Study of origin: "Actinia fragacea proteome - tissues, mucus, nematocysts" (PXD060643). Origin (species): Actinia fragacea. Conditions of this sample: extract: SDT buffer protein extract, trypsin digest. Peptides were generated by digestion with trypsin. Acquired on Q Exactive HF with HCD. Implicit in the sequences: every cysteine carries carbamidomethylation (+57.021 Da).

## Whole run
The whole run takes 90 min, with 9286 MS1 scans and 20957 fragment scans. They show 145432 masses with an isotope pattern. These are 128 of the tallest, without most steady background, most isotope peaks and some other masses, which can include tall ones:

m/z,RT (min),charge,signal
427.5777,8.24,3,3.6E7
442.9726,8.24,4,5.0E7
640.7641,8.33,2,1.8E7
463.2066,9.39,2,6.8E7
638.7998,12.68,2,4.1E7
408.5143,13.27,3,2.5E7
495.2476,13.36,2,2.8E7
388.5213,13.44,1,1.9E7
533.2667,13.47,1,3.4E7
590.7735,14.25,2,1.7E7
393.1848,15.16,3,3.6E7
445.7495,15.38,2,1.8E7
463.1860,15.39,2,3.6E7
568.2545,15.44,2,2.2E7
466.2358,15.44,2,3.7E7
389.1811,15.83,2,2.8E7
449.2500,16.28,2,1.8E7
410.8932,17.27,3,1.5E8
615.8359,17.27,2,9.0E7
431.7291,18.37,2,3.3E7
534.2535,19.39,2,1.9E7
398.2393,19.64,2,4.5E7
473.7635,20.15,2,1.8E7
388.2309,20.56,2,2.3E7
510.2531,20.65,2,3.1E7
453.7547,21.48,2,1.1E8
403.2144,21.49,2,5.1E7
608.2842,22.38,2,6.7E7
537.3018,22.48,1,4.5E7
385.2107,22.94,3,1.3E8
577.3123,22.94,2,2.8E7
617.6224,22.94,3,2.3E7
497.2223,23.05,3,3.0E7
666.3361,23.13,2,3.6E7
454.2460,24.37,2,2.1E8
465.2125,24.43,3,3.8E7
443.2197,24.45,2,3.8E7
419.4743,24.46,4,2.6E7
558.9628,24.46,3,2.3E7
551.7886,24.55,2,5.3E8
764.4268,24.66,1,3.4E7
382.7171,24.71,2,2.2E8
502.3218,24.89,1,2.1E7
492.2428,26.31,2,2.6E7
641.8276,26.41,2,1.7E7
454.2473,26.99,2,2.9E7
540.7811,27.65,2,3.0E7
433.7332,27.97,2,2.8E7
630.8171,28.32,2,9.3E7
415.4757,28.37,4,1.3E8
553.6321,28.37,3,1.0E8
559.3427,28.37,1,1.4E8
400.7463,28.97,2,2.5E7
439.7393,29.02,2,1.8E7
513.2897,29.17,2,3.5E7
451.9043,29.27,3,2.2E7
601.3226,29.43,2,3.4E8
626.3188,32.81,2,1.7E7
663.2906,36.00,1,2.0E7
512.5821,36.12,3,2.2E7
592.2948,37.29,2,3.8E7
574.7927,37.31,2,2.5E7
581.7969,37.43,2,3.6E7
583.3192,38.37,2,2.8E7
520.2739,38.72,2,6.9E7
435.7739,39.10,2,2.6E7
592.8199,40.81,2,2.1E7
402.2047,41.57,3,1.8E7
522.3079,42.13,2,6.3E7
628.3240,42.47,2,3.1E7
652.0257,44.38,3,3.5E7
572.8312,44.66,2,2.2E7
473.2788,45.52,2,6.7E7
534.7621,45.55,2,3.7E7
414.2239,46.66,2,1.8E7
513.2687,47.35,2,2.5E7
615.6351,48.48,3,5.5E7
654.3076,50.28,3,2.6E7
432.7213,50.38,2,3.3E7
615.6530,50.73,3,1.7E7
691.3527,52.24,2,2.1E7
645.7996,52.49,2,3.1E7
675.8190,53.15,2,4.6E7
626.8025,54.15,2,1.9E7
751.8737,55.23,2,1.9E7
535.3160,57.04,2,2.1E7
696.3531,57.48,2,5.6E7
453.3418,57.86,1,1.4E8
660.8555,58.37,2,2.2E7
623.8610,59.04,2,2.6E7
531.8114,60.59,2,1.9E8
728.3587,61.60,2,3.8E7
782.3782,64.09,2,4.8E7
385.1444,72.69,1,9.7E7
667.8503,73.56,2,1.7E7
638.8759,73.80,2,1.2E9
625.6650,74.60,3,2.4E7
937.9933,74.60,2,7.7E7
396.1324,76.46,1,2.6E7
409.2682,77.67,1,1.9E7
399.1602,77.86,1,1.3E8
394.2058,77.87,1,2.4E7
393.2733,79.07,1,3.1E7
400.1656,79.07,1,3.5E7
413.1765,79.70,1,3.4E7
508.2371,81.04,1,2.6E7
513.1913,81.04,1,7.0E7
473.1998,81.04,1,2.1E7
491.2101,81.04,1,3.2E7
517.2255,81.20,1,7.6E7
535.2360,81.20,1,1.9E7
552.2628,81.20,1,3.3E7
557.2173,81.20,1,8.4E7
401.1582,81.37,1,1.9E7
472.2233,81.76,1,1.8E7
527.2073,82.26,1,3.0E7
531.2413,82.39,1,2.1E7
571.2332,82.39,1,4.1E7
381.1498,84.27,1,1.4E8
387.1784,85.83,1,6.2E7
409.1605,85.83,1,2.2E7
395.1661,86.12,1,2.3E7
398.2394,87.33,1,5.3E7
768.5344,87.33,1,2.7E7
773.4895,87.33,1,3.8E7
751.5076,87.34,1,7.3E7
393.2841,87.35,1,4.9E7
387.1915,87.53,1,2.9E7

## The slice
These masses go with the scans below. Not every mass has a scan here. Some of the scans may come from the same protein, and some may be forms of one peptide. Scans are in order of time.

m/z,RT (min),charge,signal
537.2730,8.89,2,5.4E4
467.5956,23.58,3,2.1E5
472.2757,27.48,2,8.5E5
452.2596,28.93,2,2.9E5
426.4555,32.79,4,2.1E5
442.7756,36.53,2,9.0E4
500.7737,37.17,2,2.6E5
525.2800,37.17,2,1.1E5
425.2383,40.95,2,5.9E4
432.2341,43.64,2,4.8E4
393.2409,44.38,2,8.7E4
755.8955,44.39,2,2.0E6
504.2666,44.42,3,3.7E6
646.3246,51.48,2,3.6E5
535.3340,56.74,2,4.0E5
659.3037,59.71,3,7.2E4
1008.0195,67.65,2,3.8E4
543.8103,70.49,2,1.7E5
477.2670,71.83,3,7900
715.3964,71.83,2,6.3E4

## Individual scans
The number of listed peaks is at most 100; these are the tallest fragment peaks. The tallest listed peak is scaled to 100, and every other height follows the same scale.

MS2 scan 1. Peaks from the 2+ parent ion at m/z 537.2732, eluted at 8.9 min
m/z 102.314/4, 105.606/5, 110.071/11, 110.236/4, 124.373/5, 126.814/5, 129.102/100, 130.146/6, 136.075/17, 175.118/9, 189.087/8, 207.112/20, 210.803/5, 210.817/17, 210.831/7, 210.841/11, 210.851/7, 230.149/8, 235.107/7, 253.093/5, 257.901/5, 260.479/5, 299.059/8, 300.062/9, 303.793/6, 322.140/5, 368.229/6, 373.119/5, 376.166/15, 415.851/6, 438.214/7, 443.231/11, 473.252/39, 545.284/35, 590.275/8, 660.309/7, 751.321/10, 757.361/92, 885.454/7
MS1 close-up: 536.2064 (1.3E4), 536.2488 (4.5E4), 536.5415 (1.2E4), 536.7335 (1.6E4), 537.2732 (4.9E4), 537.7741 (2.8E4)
Peak annotations: 175.118 -> y1 +R, 545.284 -> y4 +CPI, 660.309 -> y5 +D, 757.361 -> y6 +P, 885.454 -> y7 +K, 443.231 -> y7^2, 189.087 -> b2 +ST, 368.229 -> y3-NH3
First choice: STKPDCPIR (prob. 0.99)
From: a variant or close relative of Protein LONG AFTER FAR-RED 3-like (LOC116297301, A0A6P8I8H4, Actinia tenebrosa)

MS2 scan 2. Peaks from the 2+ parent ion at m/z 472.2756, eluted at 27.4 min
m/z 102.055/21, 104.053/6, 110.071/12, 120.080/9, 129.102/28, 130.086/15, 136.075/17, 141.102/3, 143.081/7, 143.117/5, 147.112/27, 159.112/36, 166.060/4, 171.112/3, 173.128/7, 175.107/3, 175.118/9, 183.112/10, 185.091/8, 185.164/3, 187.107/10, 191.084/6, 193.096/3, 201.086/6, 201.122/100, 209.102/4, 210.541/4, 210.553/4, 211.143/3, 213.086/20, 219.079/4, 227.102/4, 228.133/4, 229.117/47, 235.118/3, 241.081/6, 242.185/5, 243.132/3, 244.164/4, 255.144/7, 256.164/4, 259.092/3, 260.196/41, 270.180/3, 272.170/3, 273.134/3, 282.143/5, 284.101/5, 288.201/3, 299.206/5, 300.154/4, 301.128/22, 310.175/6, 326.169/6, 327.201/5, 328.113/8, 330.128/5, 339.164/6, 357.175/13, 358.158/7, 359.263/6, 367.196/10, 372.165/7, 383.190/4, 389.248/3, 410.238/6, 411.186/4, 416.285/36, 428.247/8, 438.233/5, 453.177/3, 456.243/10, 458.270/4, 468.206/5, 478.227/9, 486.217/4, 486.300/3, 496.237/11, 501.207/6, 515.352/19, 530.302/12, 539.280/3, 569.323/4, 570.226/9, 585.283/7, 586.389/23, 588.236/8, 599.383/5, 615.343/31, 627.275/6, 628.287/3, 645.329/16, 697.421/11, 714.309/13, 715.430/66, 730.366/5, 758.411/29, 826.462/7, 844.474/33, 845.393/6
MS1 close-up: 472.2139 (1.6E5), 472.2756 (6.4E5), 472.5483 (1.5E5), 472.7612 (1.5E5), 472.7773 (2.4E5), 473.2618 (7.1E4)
Peak annotations: 147.112 -> y1 +K, 260.196 -> y2 +L, 359.263 -> y3 +V, 416.285 -> y4 +G, 515.352 -> y5 +V, 586.389 -> y6 +A, 715.430 -> y7 +E, 844.474 -> y8 +E, 229.117 -> b2 +VE, 358.158 -> b3 +E, 585.283 -> b6 +AVG, 129.102 -> y1-H2O, 130.086 -> y1-NH3, 242.185 -> y2-H2O, 697.421 -> y7-H2O, 826.462 -> y8-H2O, 411.186 -> b4-H2O, 201.122 -> a2, 143.117 -> int. AV-CO, 171.112 -> int. AV, 201.086 -> int. EA, 228.133 -> int. AVG, 241.081 -> int. EE-H2O, 256.164 -> int. VGV, 259.092 -> int. EE, 270.180 -> int. GVL, 282.143 -> int. EAV-H2O, 300.154 -> int. EAV, 327.201 -> int. AVGV, 330.128 -> int. EEA, 357.175 -> int. EAVG, 102.055 -> E immonium
First choice: VEEAVGVLK (prob. 0.99)
From: Polyadenylate-binding protein (LOC116287372, A0A6P8H2S9, Actinia tenebrosa)

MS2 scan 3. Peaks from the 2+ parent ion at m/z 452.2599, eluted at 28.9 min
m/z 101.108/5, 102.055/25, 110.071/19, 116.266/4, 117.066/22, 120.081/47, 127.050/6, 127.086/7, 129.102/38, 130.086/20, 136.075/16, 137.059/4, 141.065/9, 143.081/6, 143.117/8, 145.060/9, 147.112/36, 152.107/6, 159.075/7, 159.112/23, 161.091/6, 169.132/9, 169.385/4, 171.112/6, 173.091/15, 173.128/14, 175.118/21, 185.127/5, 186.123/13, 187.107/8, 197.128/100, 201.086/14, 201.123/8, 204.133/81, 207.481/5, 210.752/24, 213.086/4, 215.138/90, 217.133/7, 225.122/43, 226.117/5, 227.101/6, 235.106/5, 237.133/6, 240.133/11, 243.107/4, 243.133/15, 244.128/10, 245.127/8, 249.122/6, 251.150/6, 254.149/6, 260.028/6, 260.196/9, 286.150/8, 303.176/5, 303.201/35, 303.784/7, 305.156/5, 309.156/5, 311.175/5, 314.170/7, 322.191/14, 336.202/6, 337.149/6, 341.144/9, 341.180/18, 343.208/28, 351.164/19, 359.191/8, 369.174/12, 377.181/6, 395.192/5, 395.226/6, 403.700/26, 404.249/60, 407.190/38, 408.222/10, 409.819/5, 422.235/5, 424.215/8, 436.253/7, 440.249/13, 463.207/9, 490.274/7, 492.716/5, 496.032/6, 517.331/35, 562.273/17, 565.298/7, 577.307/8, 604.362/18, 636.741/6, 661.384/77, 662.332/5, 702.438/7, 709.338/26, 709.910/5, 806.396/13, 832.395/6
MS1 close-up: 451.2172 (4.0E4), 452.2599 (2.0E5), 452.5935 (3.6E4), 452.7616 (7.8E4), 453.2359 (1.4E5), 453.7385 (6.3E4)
Peak annotations: 147.112 -> y1 +K, 204.133 -> y2 +G, 303.201 -> y3 +V, 404.249 -> y4 +T, 517.331 -> y5 +L, 604.362 -> y6 +S, 661.384 -> y7 +G, 243.133 -> b2 +EL, 129.102 -> y1-H2O, 130.086 -> y1-NH3, 186.123 -> y2-H2O, 187.107 -> y2-NH3, 322.191 -> y7-H2O^2, 225.122 -> b2-H2O, 369.174 -> b4-H2O, 102.055 -> a1, 215.138 -> a2, 359.191 -> int. GSLT, 101.108 -> K immonium
First choice: ELGSLTVGK (prob. 0.99)
From: Protein LONG AFTER FAR-RED 3-like (LOC116297301, A0A6P8I8H4, Actinia tenebrosa)

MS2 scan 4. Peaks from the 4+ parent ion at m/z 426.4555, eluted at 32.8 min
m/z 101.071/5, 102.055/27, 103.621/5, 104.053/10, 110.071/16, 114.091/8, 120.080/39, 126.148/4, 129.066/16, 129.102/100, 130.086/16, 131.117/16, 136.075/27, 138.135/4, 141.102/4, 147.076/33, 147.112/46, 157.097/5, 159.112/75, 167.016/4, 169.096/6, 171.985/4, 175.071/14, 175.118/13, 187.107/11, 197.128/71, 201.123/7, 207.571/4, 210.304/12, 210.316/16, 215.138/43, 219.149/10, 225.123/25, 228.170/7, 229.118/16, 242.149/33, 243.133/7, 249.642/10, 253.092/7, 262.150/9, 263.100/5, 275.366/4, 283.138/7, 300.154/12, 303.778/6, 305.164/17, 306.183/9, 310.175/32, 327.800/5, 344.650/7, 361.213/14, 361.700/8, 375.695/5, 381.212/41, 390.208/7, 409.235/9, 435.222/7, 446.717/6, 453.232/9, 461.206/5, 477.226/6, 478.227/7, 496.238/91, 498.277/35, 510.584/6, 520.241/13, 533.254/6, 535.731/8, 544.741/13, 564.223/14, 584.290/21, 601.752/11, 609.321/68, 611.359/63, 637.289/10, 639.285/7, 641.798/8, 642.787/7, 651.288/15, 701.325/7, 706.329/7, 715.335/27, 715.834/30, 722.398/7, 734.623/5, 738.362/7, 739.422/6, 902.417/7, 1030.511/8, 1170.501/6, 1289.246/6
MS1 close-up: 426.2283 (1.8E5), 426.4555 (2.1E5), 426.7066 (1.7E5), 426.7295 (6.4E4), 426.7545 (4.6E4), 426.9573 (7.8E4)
Peak annotations: none
First choice: no reliable match

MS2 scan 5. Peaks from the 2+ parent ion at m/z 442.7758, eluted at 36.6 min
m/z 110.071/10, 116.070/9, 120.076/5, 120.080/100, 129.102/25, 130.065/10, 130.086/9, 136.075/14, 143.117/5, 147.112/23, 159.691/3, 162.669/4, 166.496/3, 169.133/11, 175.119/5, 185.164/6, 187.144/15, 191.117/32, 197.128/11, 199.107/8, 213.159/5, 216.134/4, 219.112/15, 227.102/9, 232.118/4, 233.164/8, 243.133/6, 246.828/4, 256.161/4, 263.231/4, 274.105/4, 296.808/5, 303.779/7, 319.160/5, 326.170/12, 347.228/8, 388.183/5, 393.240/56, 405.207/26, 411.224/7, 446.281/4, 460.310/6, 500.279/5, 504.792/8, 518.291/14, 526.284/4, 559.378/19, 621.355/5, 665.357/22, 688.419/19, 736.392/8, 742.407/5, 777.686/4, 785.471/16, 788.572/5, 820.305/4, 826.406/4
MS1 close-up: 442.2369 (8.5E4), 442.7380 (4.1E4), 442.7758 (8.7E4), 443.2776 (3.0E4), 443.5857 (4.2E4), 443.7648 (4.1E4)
Peak annotations: 147.112 -> y1 +K, 347.228 -> y3 +SL, 460.310 -> y4 +I, 559.378 -> y5 +V, 688.419 -> y6 +E, 785.471 -> y7 +P, 393.240 -> y7^2, 197.128 -> b2 +VP, 326.170 -> b3 +E, 129.102 -> y1-H2O, 130.086 -> y1-NH3, 169.133 -> a2, 526.284 -> int. PEVIS
First choice: VPEVISLK (prob. 0.99)
From: Protein CutA homolog (LOC116297729, A0A6P8I2X6, Actinia tenebrosa)

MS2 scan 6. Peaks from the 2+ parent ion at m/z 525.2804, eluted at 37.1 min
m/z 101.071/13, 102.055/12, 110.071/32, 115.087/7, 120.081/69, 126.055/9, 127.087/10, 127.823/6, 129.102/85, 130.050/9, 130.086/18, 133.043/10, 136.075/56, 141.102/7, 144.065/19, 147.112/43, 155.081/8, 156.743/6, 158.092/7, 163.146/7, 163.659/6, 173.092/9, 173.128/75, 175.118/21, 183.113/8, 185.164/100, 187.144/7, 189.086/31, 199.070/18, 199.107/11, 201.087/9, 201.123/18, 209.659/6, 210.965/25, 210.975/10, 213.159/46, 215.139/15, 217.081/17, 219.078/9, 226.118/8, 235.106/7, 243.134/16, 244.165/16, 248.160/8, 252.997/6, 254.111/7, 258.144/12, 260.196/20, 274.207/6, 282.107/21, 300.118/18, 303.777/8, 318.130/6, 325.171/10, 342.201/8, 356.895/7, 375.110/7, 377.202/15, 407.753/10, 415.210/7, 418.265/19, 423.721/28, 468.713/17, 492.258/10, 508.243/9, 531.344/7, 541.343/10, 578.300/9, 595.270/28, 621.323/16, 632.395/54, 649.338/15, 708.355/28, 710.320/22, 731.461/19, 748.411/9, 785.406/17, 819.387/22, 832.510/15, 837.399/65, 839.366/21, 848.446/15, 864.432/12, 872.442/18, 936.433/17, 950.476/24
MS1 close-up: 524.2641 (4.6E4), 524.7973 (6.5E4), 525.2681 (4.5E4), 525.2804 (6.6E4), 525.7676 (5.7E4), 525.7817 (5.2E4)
Peak annotations: 147.112 -> y1 +K, 377.202 -> y3 +TE, 508.243 -> y4 +M, 595.270 -> y5 +S, 708.355 -> y6 +L, 837.399 -> y7 +E, 950.476 -> y8 +L, 213.159 -> b2 +VL, 342.201 -> b3 +E, 129.102 -> y1-H2O, 130.086 -> y1-NH3, 258.144 -> y2-H2O, 819.387 -> y7-H2O, 185.164 -> a2, 102.055 -> E immonium
First choice: VLELSMTEK (prob. 0.99)
From: Ankyrin repeat domain-containing protein 13D-like (LOC116297790, A0A6P8IB23, Actinia tenebrosa)

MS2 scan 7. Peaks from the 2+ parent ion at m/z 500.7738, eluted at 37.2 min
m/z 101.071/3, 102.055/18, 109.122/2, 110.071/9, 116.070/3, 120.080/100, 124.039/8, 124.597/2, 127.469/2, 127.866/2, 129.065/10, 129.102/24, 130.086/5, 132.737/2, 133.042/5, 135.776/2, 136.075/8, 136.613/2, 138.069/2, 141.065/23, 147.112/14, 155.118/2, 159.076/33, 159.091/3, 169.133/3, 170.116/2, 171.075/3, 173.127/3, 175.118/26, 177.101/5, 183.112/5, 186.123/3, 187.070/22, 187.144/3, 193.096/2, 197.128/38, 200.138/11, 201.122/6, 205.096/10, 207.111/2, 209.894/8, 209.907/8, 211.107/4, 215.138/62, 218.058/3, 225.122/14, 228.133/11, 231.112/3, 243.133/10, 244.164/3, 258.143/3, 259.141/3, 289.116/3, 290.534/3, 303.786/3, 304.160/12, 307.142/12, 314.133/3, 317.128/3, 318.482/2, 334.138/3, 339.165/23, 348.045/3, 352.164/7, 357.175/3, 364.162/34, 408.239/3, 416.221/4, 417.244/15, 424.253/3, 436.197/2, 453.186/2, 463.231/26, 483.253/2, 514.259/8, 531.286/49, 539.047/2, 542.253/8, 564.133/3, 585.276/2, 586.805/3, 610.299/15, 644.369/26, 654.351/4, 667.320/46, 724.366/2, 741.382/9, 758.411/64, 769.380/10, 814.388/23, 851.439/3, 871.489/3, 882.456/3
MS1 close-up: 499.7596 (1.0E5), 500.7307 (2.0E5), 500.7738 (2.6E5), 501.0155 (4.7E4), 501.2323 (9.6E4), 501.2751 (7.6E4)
Peak annotations: 175.118 -> y1 +R, 304.160 -> y2 +E, 417.244 -> y3 +L, 531.286 -> y4 +N, 644.369 -> y5 +L, 758.411 -> y6 +N, 871.489 -> y7 +I, 243.133 -> b2 +EI, 357.175 -> b3 +N, 514.259 -> y4-NH3, 741.382 -> y6-NH3, 225.122 -> b2-H2O, 339.165 -> b3-H2O, 102.055 -> a1, 215.138 -> a2
First choice: EINLNLER (prob. 0.99)
From: Major antigen-like (LOC116302482, A0A6P8ILJ0, Actinia tenebrosa)
Likely also present: GEFGFVGCK (2+, m/z 500.73): 147.112 -> y1, 187.070 -> b2, 307.142 -> y2, 334.138 -> b3, 364.162 -> y3, 463.231 -> y4, 610.299 -> y5, 667.320 -> y6, 814.388 -> y7

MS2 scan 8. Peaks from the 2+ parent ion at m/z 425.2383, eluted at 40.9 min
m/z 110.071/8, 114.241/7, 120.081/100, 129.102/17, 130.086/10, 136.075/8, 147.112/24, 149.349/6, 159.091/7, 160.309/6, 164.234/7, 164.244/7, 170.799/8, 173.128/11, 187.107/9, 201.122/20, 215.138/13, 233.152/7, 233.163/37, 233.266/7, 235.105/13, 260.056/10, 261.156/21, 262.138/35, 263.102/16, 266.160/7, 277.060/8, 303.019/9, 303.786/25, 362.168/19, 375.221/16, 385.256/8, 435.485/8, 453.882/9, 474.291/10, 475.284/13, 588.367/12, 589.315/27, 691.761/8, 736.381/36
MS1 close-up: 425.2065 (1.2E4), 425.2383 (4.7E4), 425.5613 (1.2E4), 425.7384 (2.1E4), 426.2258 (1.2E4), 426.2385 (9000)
Peak annotations: 147.112 -> y1 +K, 262.138 -> y2 +D, 375.221 -> y3 +L, 474.291 -> y4 +V, 589.315 -> y5 +D, 736.381 -> y6 +F, 261.156 -> b2 +LF, 129.102 -> y1-H2O, 130.086 -> y1-NH3, 233.163 -> a2, 235.105 -> int. FD-CO, 263.102 -> int. FD, 362.168 -> int. FDV, 120.081 -> F immonium
First choice: LFDVLDK (prob. 0.99)
From: Aflatoxin B1 aldehyde reductase member 2-like (LOC116305747, A0A6P8J1B3, Actinia tenebrosa)

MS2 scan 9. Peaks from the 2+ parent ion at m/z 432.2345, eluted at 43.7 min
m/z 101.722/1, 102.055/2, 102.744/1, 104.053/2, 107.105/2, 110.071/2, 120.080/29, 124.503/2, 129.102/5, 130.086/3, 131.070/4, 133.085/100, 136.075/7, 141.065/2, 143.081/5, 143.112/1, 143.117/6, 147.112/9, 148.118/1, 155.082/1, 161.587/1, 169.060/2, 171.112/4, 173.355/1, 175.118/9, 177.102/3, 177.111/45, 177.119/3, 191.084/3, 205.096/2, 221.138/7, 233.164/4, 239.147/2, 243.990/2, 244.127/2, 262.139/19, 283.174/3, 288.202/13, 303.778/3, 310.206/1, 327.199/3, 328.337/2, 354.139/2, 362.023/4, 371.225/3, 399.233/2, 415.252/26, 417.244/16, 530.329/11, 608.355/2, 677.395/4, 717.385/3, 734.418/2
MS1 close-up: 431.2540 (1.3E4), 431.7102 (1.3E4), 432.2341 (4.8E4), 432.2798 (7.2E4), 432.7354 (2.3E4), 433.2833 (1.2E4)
Peak annotations: 175.118 -> y1 +R, 288.202 -> y2 +I, 417.244 -> y3 +E, 530.329 -> y4 +L, 677.395 -> y5 +F, 734.418 -> y6 +G, 399.233 -> y3-H2O, 717.385 -> y6-NH3, 169.060 -> b2-H2O, 102.055 -> a1, 120.080 -> F immonium
First choice: EGFLEIR (prob. 0.99)
From: Hemicentin-2-like (LOC116300647, A0A6P8IFA8, Actinia tenebrosa)

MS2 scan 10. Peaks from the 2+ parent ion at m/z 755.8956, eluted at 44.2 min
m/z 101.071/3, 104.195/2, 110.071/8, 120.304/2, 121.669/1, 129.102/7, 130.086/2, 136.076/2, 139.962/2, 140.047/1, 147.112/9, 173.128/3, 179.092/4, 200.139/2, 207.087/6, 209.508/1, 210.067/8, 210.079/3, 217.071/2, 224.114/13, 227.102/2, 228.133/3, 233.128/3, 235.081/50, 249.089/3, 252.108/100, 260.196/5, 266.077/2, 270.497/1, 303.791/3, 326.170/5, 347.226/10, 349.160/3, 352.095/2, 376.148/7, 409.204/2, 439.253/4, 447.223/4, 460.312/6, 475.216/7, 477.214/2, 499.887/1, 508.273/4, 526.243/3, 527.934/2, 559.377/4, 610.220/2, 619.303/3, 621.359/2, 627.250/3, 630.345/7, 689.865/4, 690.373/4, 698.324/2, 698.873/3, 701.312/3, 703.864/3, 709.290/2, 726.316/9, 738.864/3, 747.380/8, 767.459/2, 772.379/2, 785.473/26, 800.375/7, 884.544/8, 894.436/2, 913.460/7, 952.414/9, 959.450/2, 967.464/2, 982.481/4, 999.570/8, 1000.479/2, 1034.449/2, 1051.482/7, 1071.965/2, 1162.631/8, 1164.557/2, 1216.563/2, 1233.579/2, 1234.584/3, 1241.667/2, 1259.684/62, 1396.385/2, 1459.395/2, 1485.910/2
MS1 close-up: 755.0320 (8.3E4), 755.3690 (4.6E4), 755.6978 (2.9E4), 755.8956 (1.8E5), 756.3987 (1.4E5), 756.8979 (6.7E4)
Relative to scan 5, the neutral mass is about 626.24 Da heavier. Shared peaks include scan 5's y1, y3, y4, y5 and y7. Shifted by that mass: scan 5's b3 to 952.414 (b8 here).
Peak annotations: 147.112 -> y1 +K, 260.196 -> y2 +L, 347.226 -> y3 +S, 460.312 -> y4 +I, 559.377 -> y5 +V, 785.473 -> y7 +PE, 884.544 -> y8 +V, 999.570 -> y9 +D, 1162.631 -> y10 +Y, 1259.684 -> y11 +P, 630.345 -> y11^2, 698.873 -> y12^2 +H, 252.108 -> b2 +NH, 349.160 -> b3 +P, 627.250 -> b5 +YD, 726.316 -> b6 +V, 952.414 -> b8 +PE, 1051.482 -> b9 +V, 526.243 -> b9^2, 1164.557 -> b10 +I, 129.102 -> y1-H2O, 130.086 -> y1-NH3, 767.459 -> y7-H2O, 1241.667 -> y11-H2O, 689.865 -> y12-H2O^2, 235.081 -> b2-NH3, 610.220 -> b5-NH3, 709.290 -> b6-NH3, 1034.449 -> b9-NH3, 1233.579 -> b11-H2O, 224.114 -> a2, 698.324 -> a6, 747.380 -> prec-NH3^2, 227.102 -> int. PE, 326.170 -> int. VPE, 376.148 -> int. PYD, 439.253 -> int. PEVI, 475.216 -> int. PYDV, 701.312 -> int. PYDVPE, 110.071 -> H immonium, 136.076 -> Y immonium, 1234.584 -> b11-H2O M+1
First choice: NHPYDVPEVISLK (prob. 0.99)
From: Protein CutA homolog (LOC116297729, A0A6P8I2X6, Actinia tenebrosa)

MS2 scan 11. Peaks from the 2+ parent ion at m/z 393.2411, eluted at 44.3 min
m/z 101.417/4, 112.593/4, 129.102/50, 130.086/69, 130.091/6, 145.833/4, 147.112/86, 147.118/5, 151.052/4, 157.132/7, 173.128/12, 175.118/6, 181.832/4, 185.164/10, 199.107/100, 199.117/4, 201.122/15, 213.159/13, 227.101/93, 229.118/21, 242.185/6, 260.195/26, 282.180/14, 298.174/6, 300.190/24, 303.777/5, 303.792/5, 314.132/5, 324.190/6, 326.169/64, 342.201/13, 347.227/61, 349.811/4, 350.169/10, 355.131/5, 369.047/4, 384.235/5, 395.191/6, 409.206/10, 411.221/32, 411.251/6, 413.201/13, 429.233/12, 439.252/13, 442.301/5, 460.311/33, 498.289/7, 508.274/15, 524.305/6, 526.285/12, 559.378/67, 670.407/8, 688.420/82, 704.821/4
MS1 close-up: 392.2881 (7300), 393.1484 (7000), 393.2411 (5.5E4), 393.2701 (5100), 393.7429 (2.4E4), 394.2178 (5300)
Against scan 5, the neutral mass is about 99.07 Da lighter. Recurring here: that scan's y1, y3, y4, y5 and y6. Shifted by that mass: that scan's b3 to 227.101 (b2 here).
Peak annotations: 147.112 -> y1 +K, 260.195 -> y2 +L, 347.227 -> y3 +S, 460.311 -> y4 +I, 559.378 -> y5 +V, 688.420 -> y6 +E, 227.101 -> b2 +PE, 326.169 -> b3 +V, 439.252 -> b4 +I, 526.285 -> b5 +S, 129.102 -> y1-H2O, 130.086 -> y1-NH3, 242.185 -> y2-H2O, 442.301 -> y4-H2O, 670.407 -> y6-H2O, 508.274 -> b5-H2O, 199.107 -> a2, 298.174 -> a3, 498.289 -> a5, 384.235 -> prec-H2O^2, 173.128 -> int. IS-CO, 185.164 -> int. VI-CO, 201.122 -> int. IS, 213.159 -> int. VI, 229.118 -> int. EV, 282.180 -> int. VIS-H2O, 300.190 -> int. VIS, 324.190 -> int. EVI-H2O, 342.201 -> int. EVI, 429.233 -> int. EVIS
First choice: PEVISLK (prob. 0.99)
From: Protein CutA homolog (LOC116297729, A0A6P8I2X6, Actinia tenebrosa)

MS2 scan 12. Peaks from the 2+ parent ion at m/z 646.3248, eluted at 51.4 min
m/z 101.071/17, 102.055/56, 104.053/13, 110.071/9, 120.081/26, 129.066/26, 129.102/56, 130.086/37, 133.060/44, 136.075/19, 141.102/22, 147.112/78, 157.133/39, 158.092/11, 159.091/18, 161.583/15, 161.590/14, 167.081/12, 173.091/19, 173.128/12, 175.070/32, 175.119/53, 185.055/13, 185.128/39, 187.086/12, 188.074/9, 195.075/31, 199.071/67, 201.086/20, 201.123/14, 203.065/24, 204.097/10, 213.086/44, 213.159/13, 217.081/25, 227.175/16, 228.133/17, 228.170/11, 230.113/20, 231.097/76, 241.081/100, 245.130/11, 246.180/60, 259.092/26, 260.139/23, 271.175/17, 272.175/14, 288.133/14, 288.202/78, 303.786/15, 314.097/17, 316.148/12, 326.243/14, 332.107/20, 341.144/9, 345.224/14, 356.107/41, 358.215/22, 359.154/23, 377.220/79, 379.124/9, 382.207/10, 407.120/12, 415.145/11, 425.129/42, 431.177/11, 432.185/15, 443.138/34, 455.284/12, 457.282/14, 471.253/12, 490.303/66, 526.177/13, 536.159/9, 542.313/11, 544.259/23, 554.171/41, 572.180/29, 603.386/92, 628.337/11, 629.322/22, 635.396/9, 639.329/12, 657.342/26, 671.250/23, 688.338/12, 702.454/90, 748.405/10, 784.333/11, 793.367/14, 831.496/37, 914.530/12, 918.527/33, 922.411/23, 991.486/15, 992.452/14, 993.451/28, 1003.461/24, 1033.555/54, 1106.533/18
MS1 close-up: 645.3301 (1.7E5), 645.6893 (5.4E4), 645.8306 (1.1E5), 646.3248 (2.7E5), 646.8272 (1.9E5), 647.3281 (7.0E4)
Peak annotations: 147.112 -> y1 +K, 246.180 -> y2 +V, 377.220 -> y3 +M, 490.303 -> y4 +L, 603.386 -> y5 +L, 702.454 -> y6 +V, 831.496 -> y7 +E, 918.527 -> y8 +S, 1033.555 -> y9 +D, 259.092 -> b2 +EE, 129.102 -> y1-H2O, 130.086 -> y1-NH3, 228.170 -> y2-H2O, 241.081 -> b2-H2O, 356.107 -> b3-H2O, 443.138 -> b4-H2O, 572.180 -> b5-H2O, 671.250 -> b6-H2O, 784.333 -> b7-H2O, 102.055 -> a1, 231.097 -> a2, 314.097 -> int. EDS-H2O, 316.148 -> int. SEV, 326.243 -> int. VLL, 332.107 -> int. EDS, 358.215 -> int. LLM, 431.177 -> int. DSEV, 455.284 -> int. EVLL, 457.282 -> int. VLLM, 104.053 -> M immonium
First choice: EEDSEVLLMVK (prob. 0.99)
From: Protein CutA homolog (LOC116297729, A0A6P8I2X6, Actinia tenebrosa)

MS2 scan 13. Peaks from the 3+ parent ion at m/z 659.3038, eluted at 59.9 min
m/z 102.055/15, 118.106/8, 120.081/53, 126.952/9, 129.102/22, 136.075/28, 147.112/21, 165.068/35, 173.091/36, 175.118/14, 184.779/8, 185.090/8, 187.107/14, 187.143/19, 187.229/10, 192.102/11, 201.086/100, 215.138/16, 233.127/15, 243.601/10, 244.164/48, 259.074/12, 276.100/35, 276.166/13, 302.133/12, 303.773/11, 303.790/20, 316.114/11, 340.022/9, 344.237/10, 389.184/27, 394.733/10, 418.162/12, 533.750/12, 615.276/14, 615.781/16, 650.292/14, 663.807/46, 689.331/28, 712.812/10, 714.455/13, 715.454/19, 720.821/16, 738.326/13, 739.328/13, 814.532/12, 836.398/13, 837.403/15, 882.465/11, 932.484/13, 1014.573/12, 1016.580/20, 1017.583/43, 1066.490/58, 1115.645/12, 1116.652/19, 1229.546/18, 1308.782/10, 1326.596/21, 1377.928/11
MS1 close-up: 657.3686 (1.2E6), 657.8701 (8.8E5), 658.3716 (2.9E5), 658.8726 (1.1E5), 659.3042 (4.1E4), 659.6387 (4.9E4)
Peak annotations: 175.118 -> y1 +R, 276.166 -> y2 +T, 689.331 -> y5 +HEF, 836.398 -> y6 +F, 1066.490 -> y8 +TE, 533.750 -> y8^2, 1229.546 -> y9 +Y, 615.276 -> y9^2, 1326.596 -> y10 +P, 663.807 -> y10^2, 720.821 -> y11^2 +N, 276.100 -> b2 +M(+15.99)Q, 389.184 -> b3 +I, 650.292 -> b5 +FN, 712.812 -> b11^2, 259.074 -> b2-NH3, 102.055 -> E immonium, 120.081 -> F immonium, 136.075 -> Y immonium, 615.781 -> y9^2 M+1
First choice: M(+15.99)QIFNPYTEFHEFTR (prob. 0.99)
From: EF-hand domain-containing protein D2-like (LOC116296524, A0A6P8HVH6, Actinia tenebrosa)

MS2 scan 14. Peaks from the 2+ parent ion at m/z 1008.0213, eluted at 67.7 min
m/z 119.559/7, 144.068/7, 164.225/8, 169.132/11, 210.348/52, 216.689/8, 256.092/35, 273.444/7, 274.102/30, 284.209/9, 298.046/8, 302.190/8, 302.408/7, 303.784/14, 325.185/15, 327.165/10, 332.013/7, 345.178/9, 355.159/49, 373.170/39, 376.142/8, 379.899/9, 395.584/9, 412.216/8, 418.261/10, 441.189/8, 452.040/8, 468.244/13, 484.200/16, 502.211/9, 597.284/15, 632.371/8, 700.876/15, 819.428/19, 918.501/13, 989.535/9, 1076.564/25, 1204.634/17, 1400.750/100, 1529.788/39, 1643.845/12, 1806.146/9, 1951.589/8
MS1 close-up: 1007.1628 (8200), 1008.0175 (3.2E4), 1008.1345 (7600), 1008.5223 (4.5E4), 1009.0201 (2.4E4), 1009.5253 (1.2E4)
Peak annotations: 418.261 -> y4, 819.428 -> y7 +TNW, 918.501 -> y8 +V, 989.535 -> y9 +A, 1076.564 -> y10 +S, 1204.634 -> y11 +Q, 1400.750 -> y13 +PV, 700.876 -> y13^2, 1529.788 -> y14 +E, 274.102 -> b3 +DGT, 373.170 -> b4 +V, 256.092 -> b3-H2O, 355.159 -> b4-H2O, 468.244 -> b5-H2O, 597.284 -> b6-H2O, 325.185 -> int. PVQ, 412.216 -> int. PVQS
First choice: DGTVIEPVQSAVTNWSIAK (prob. 0.75)

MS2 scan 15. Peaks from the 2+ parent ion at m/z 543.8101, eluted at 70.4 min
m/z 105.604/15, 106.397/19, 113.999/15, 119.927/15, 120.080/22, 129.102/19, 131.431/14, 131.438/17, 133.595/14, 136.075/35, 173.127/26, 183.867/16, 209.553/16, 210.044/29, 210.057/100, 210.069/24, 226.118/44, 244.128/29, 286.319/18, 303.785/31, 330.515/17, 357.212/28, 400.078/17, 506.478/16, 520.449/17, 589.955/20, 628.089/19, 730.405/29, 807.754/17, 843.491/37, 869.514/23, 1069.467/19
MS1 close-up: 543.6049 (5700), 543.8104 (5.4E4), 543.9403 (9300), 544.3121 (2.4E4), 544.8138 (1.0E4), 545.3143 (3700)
Peak annotations: 730.405 -> y8, 843.491 -> y9 +L, 244.128 -> b2 +KD, 357.212 -> b3 +L, 129.102 -> y1-H2O, 226.118 -> b2-H2O
First choice: KDLVAAGVDAK (prob. 0.60)
From: Uncharacterized protein LOC116290550 (LOC116290550, A0A6P8HLB7, Actinia tenebrosa), if the peptide is right

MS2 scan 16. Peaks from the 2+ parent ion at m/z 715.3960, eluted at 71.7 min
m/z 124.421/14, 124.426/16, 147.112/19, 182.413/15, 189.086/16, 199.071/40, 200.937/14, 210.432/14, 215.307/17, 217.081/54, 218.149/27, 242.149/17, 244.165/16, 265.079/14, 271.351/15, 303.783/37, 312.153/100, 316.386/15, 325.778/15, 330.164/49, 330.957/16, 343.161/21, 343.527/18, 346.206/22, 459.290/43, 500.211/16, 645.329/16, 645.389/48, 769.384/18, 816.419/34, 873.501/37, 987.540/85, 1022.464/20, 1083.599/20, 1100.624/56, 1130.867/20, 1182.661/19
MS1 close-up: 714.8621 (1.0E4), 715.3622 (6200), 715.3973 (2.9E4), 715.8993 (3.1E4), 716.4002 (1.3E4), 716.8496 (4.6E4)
Peak annotations: 147.112 -> y1 +K, 218.149 -> y2 +A, 346.206 -> y3 +Q, 459.290 -> y4 +L, 645.389 -> y6 +SV, 873.501 -> y8 +DL, 987.540 -> y9 +N, 1100.624 -> y10 +L, 217.081 -> b2 +DT, 330.164 -> b3 +L, 1083.599 -> y10-NH3, 199.071 -> b2-H2O, 312.153 -> b3-H2O, 189.086 -> a2, 242.149 -> int. LQ, 343.161 -> int. LND
First choice: DTLLNDLSVLQAK (prob. 0.99)
From: Major antigen-like (LOC116302482, A0A6P8ILJ0, Actinia tenebrosa)

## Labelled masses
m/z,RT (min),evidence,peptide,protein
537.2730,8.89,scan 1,STKPDCPIR,a variant or close relative of Protein LONG AFTER FAR-RED 3-like (A0A6P8I8H4)
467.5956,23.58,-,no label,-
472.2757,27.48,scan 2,VEEAVGVLK,Polyadenylate-binding protein (A0A6P8H2S9)
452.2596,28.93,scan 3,ELGSLTVGK,Protein LONG AFTER FAR-RED 3-like (A0A6P8I8H4)
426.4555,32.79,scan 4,no label,-
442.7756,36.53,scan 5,VPEVISLK,Protein CutA homolog (A0A6P8I2X6)
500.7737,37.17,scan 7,EINLNLER,Major antigen-like (A0A6P8ILJ0)
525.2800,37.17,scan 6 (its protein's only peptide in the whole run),VLELSMTEK,Ankyrin repeat domain-containing protein 13D-like (A0A6P8IB23) (rests on one peptide)
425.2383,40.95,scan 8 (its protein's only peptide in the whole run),LFDVLDK,Aflatoxin B1 aldehyde reductase member 2-like (A0A6P8J1B3) (rests on one peptide)
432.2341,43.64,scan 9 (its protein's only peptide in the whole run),EGFLEIR,Hemicentin-2-like (A0A6P8IFA8) (rests on one peptide)
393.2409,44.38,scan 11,PEVISLK,Protein CutA homolog (A0A6P8I2X6)
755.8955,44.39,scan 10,NHPYDVPEVISLK,Protein CutA homolog (A0A6P8I2X6)
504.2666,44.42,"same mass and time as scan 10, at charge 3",NHPYDVPEVISLK,Protein CutA homolog (A0A6P8I2X6)
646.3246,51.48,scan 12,EEDSEVLLMVK,Protein CutA homolog (A0A6P8I2X6)
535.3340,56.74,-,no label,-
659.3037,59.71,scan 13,M(+15.99)QIFNPYTEFHEFTR,EF-hand domain-containing protein D2-like (A0A6P8HVH6)
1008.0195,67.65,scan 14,DGTVIEPVQSAVTNWSIAK (uncertain),-
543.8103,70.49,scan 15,KDLVAAGVDAK (uncertain),"Uncharacterized protein LOC116290550 (A0A6P8HLB7), if the peptide is right"
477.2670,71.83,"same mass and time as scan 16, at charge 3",DTLLNDLSVLQAK,Major antigen-like (A0A6P8ILJ0)
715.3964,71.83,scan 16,DTLLNDLSVLQAK,Major antigen-like (A0A6P8ILJ0)

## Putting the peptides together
- Scans 1 and 3: 2 peptides of Protein LONG AFTER FAR-RED 3-like (LOC116297301, A0A6P8I8H4, Actinia tenebrosa) or of its close relatives.
- Scans 5, 10, 11 and 12: 4 peptides of Protein CutA homolog (LOC116297729, A0A6P8I2X6, Actinia tenebrosa). These scans cover residues 79-89 and 105-117 of its 139 residues.
- Scans 7 and 16: 2 peptides of Major antigen-like (LOC116302482, A0A6P8ILJ0, Actinia tenebrosa). These scans cover residues 216-228 and 1845-1852 of its 3603 residues.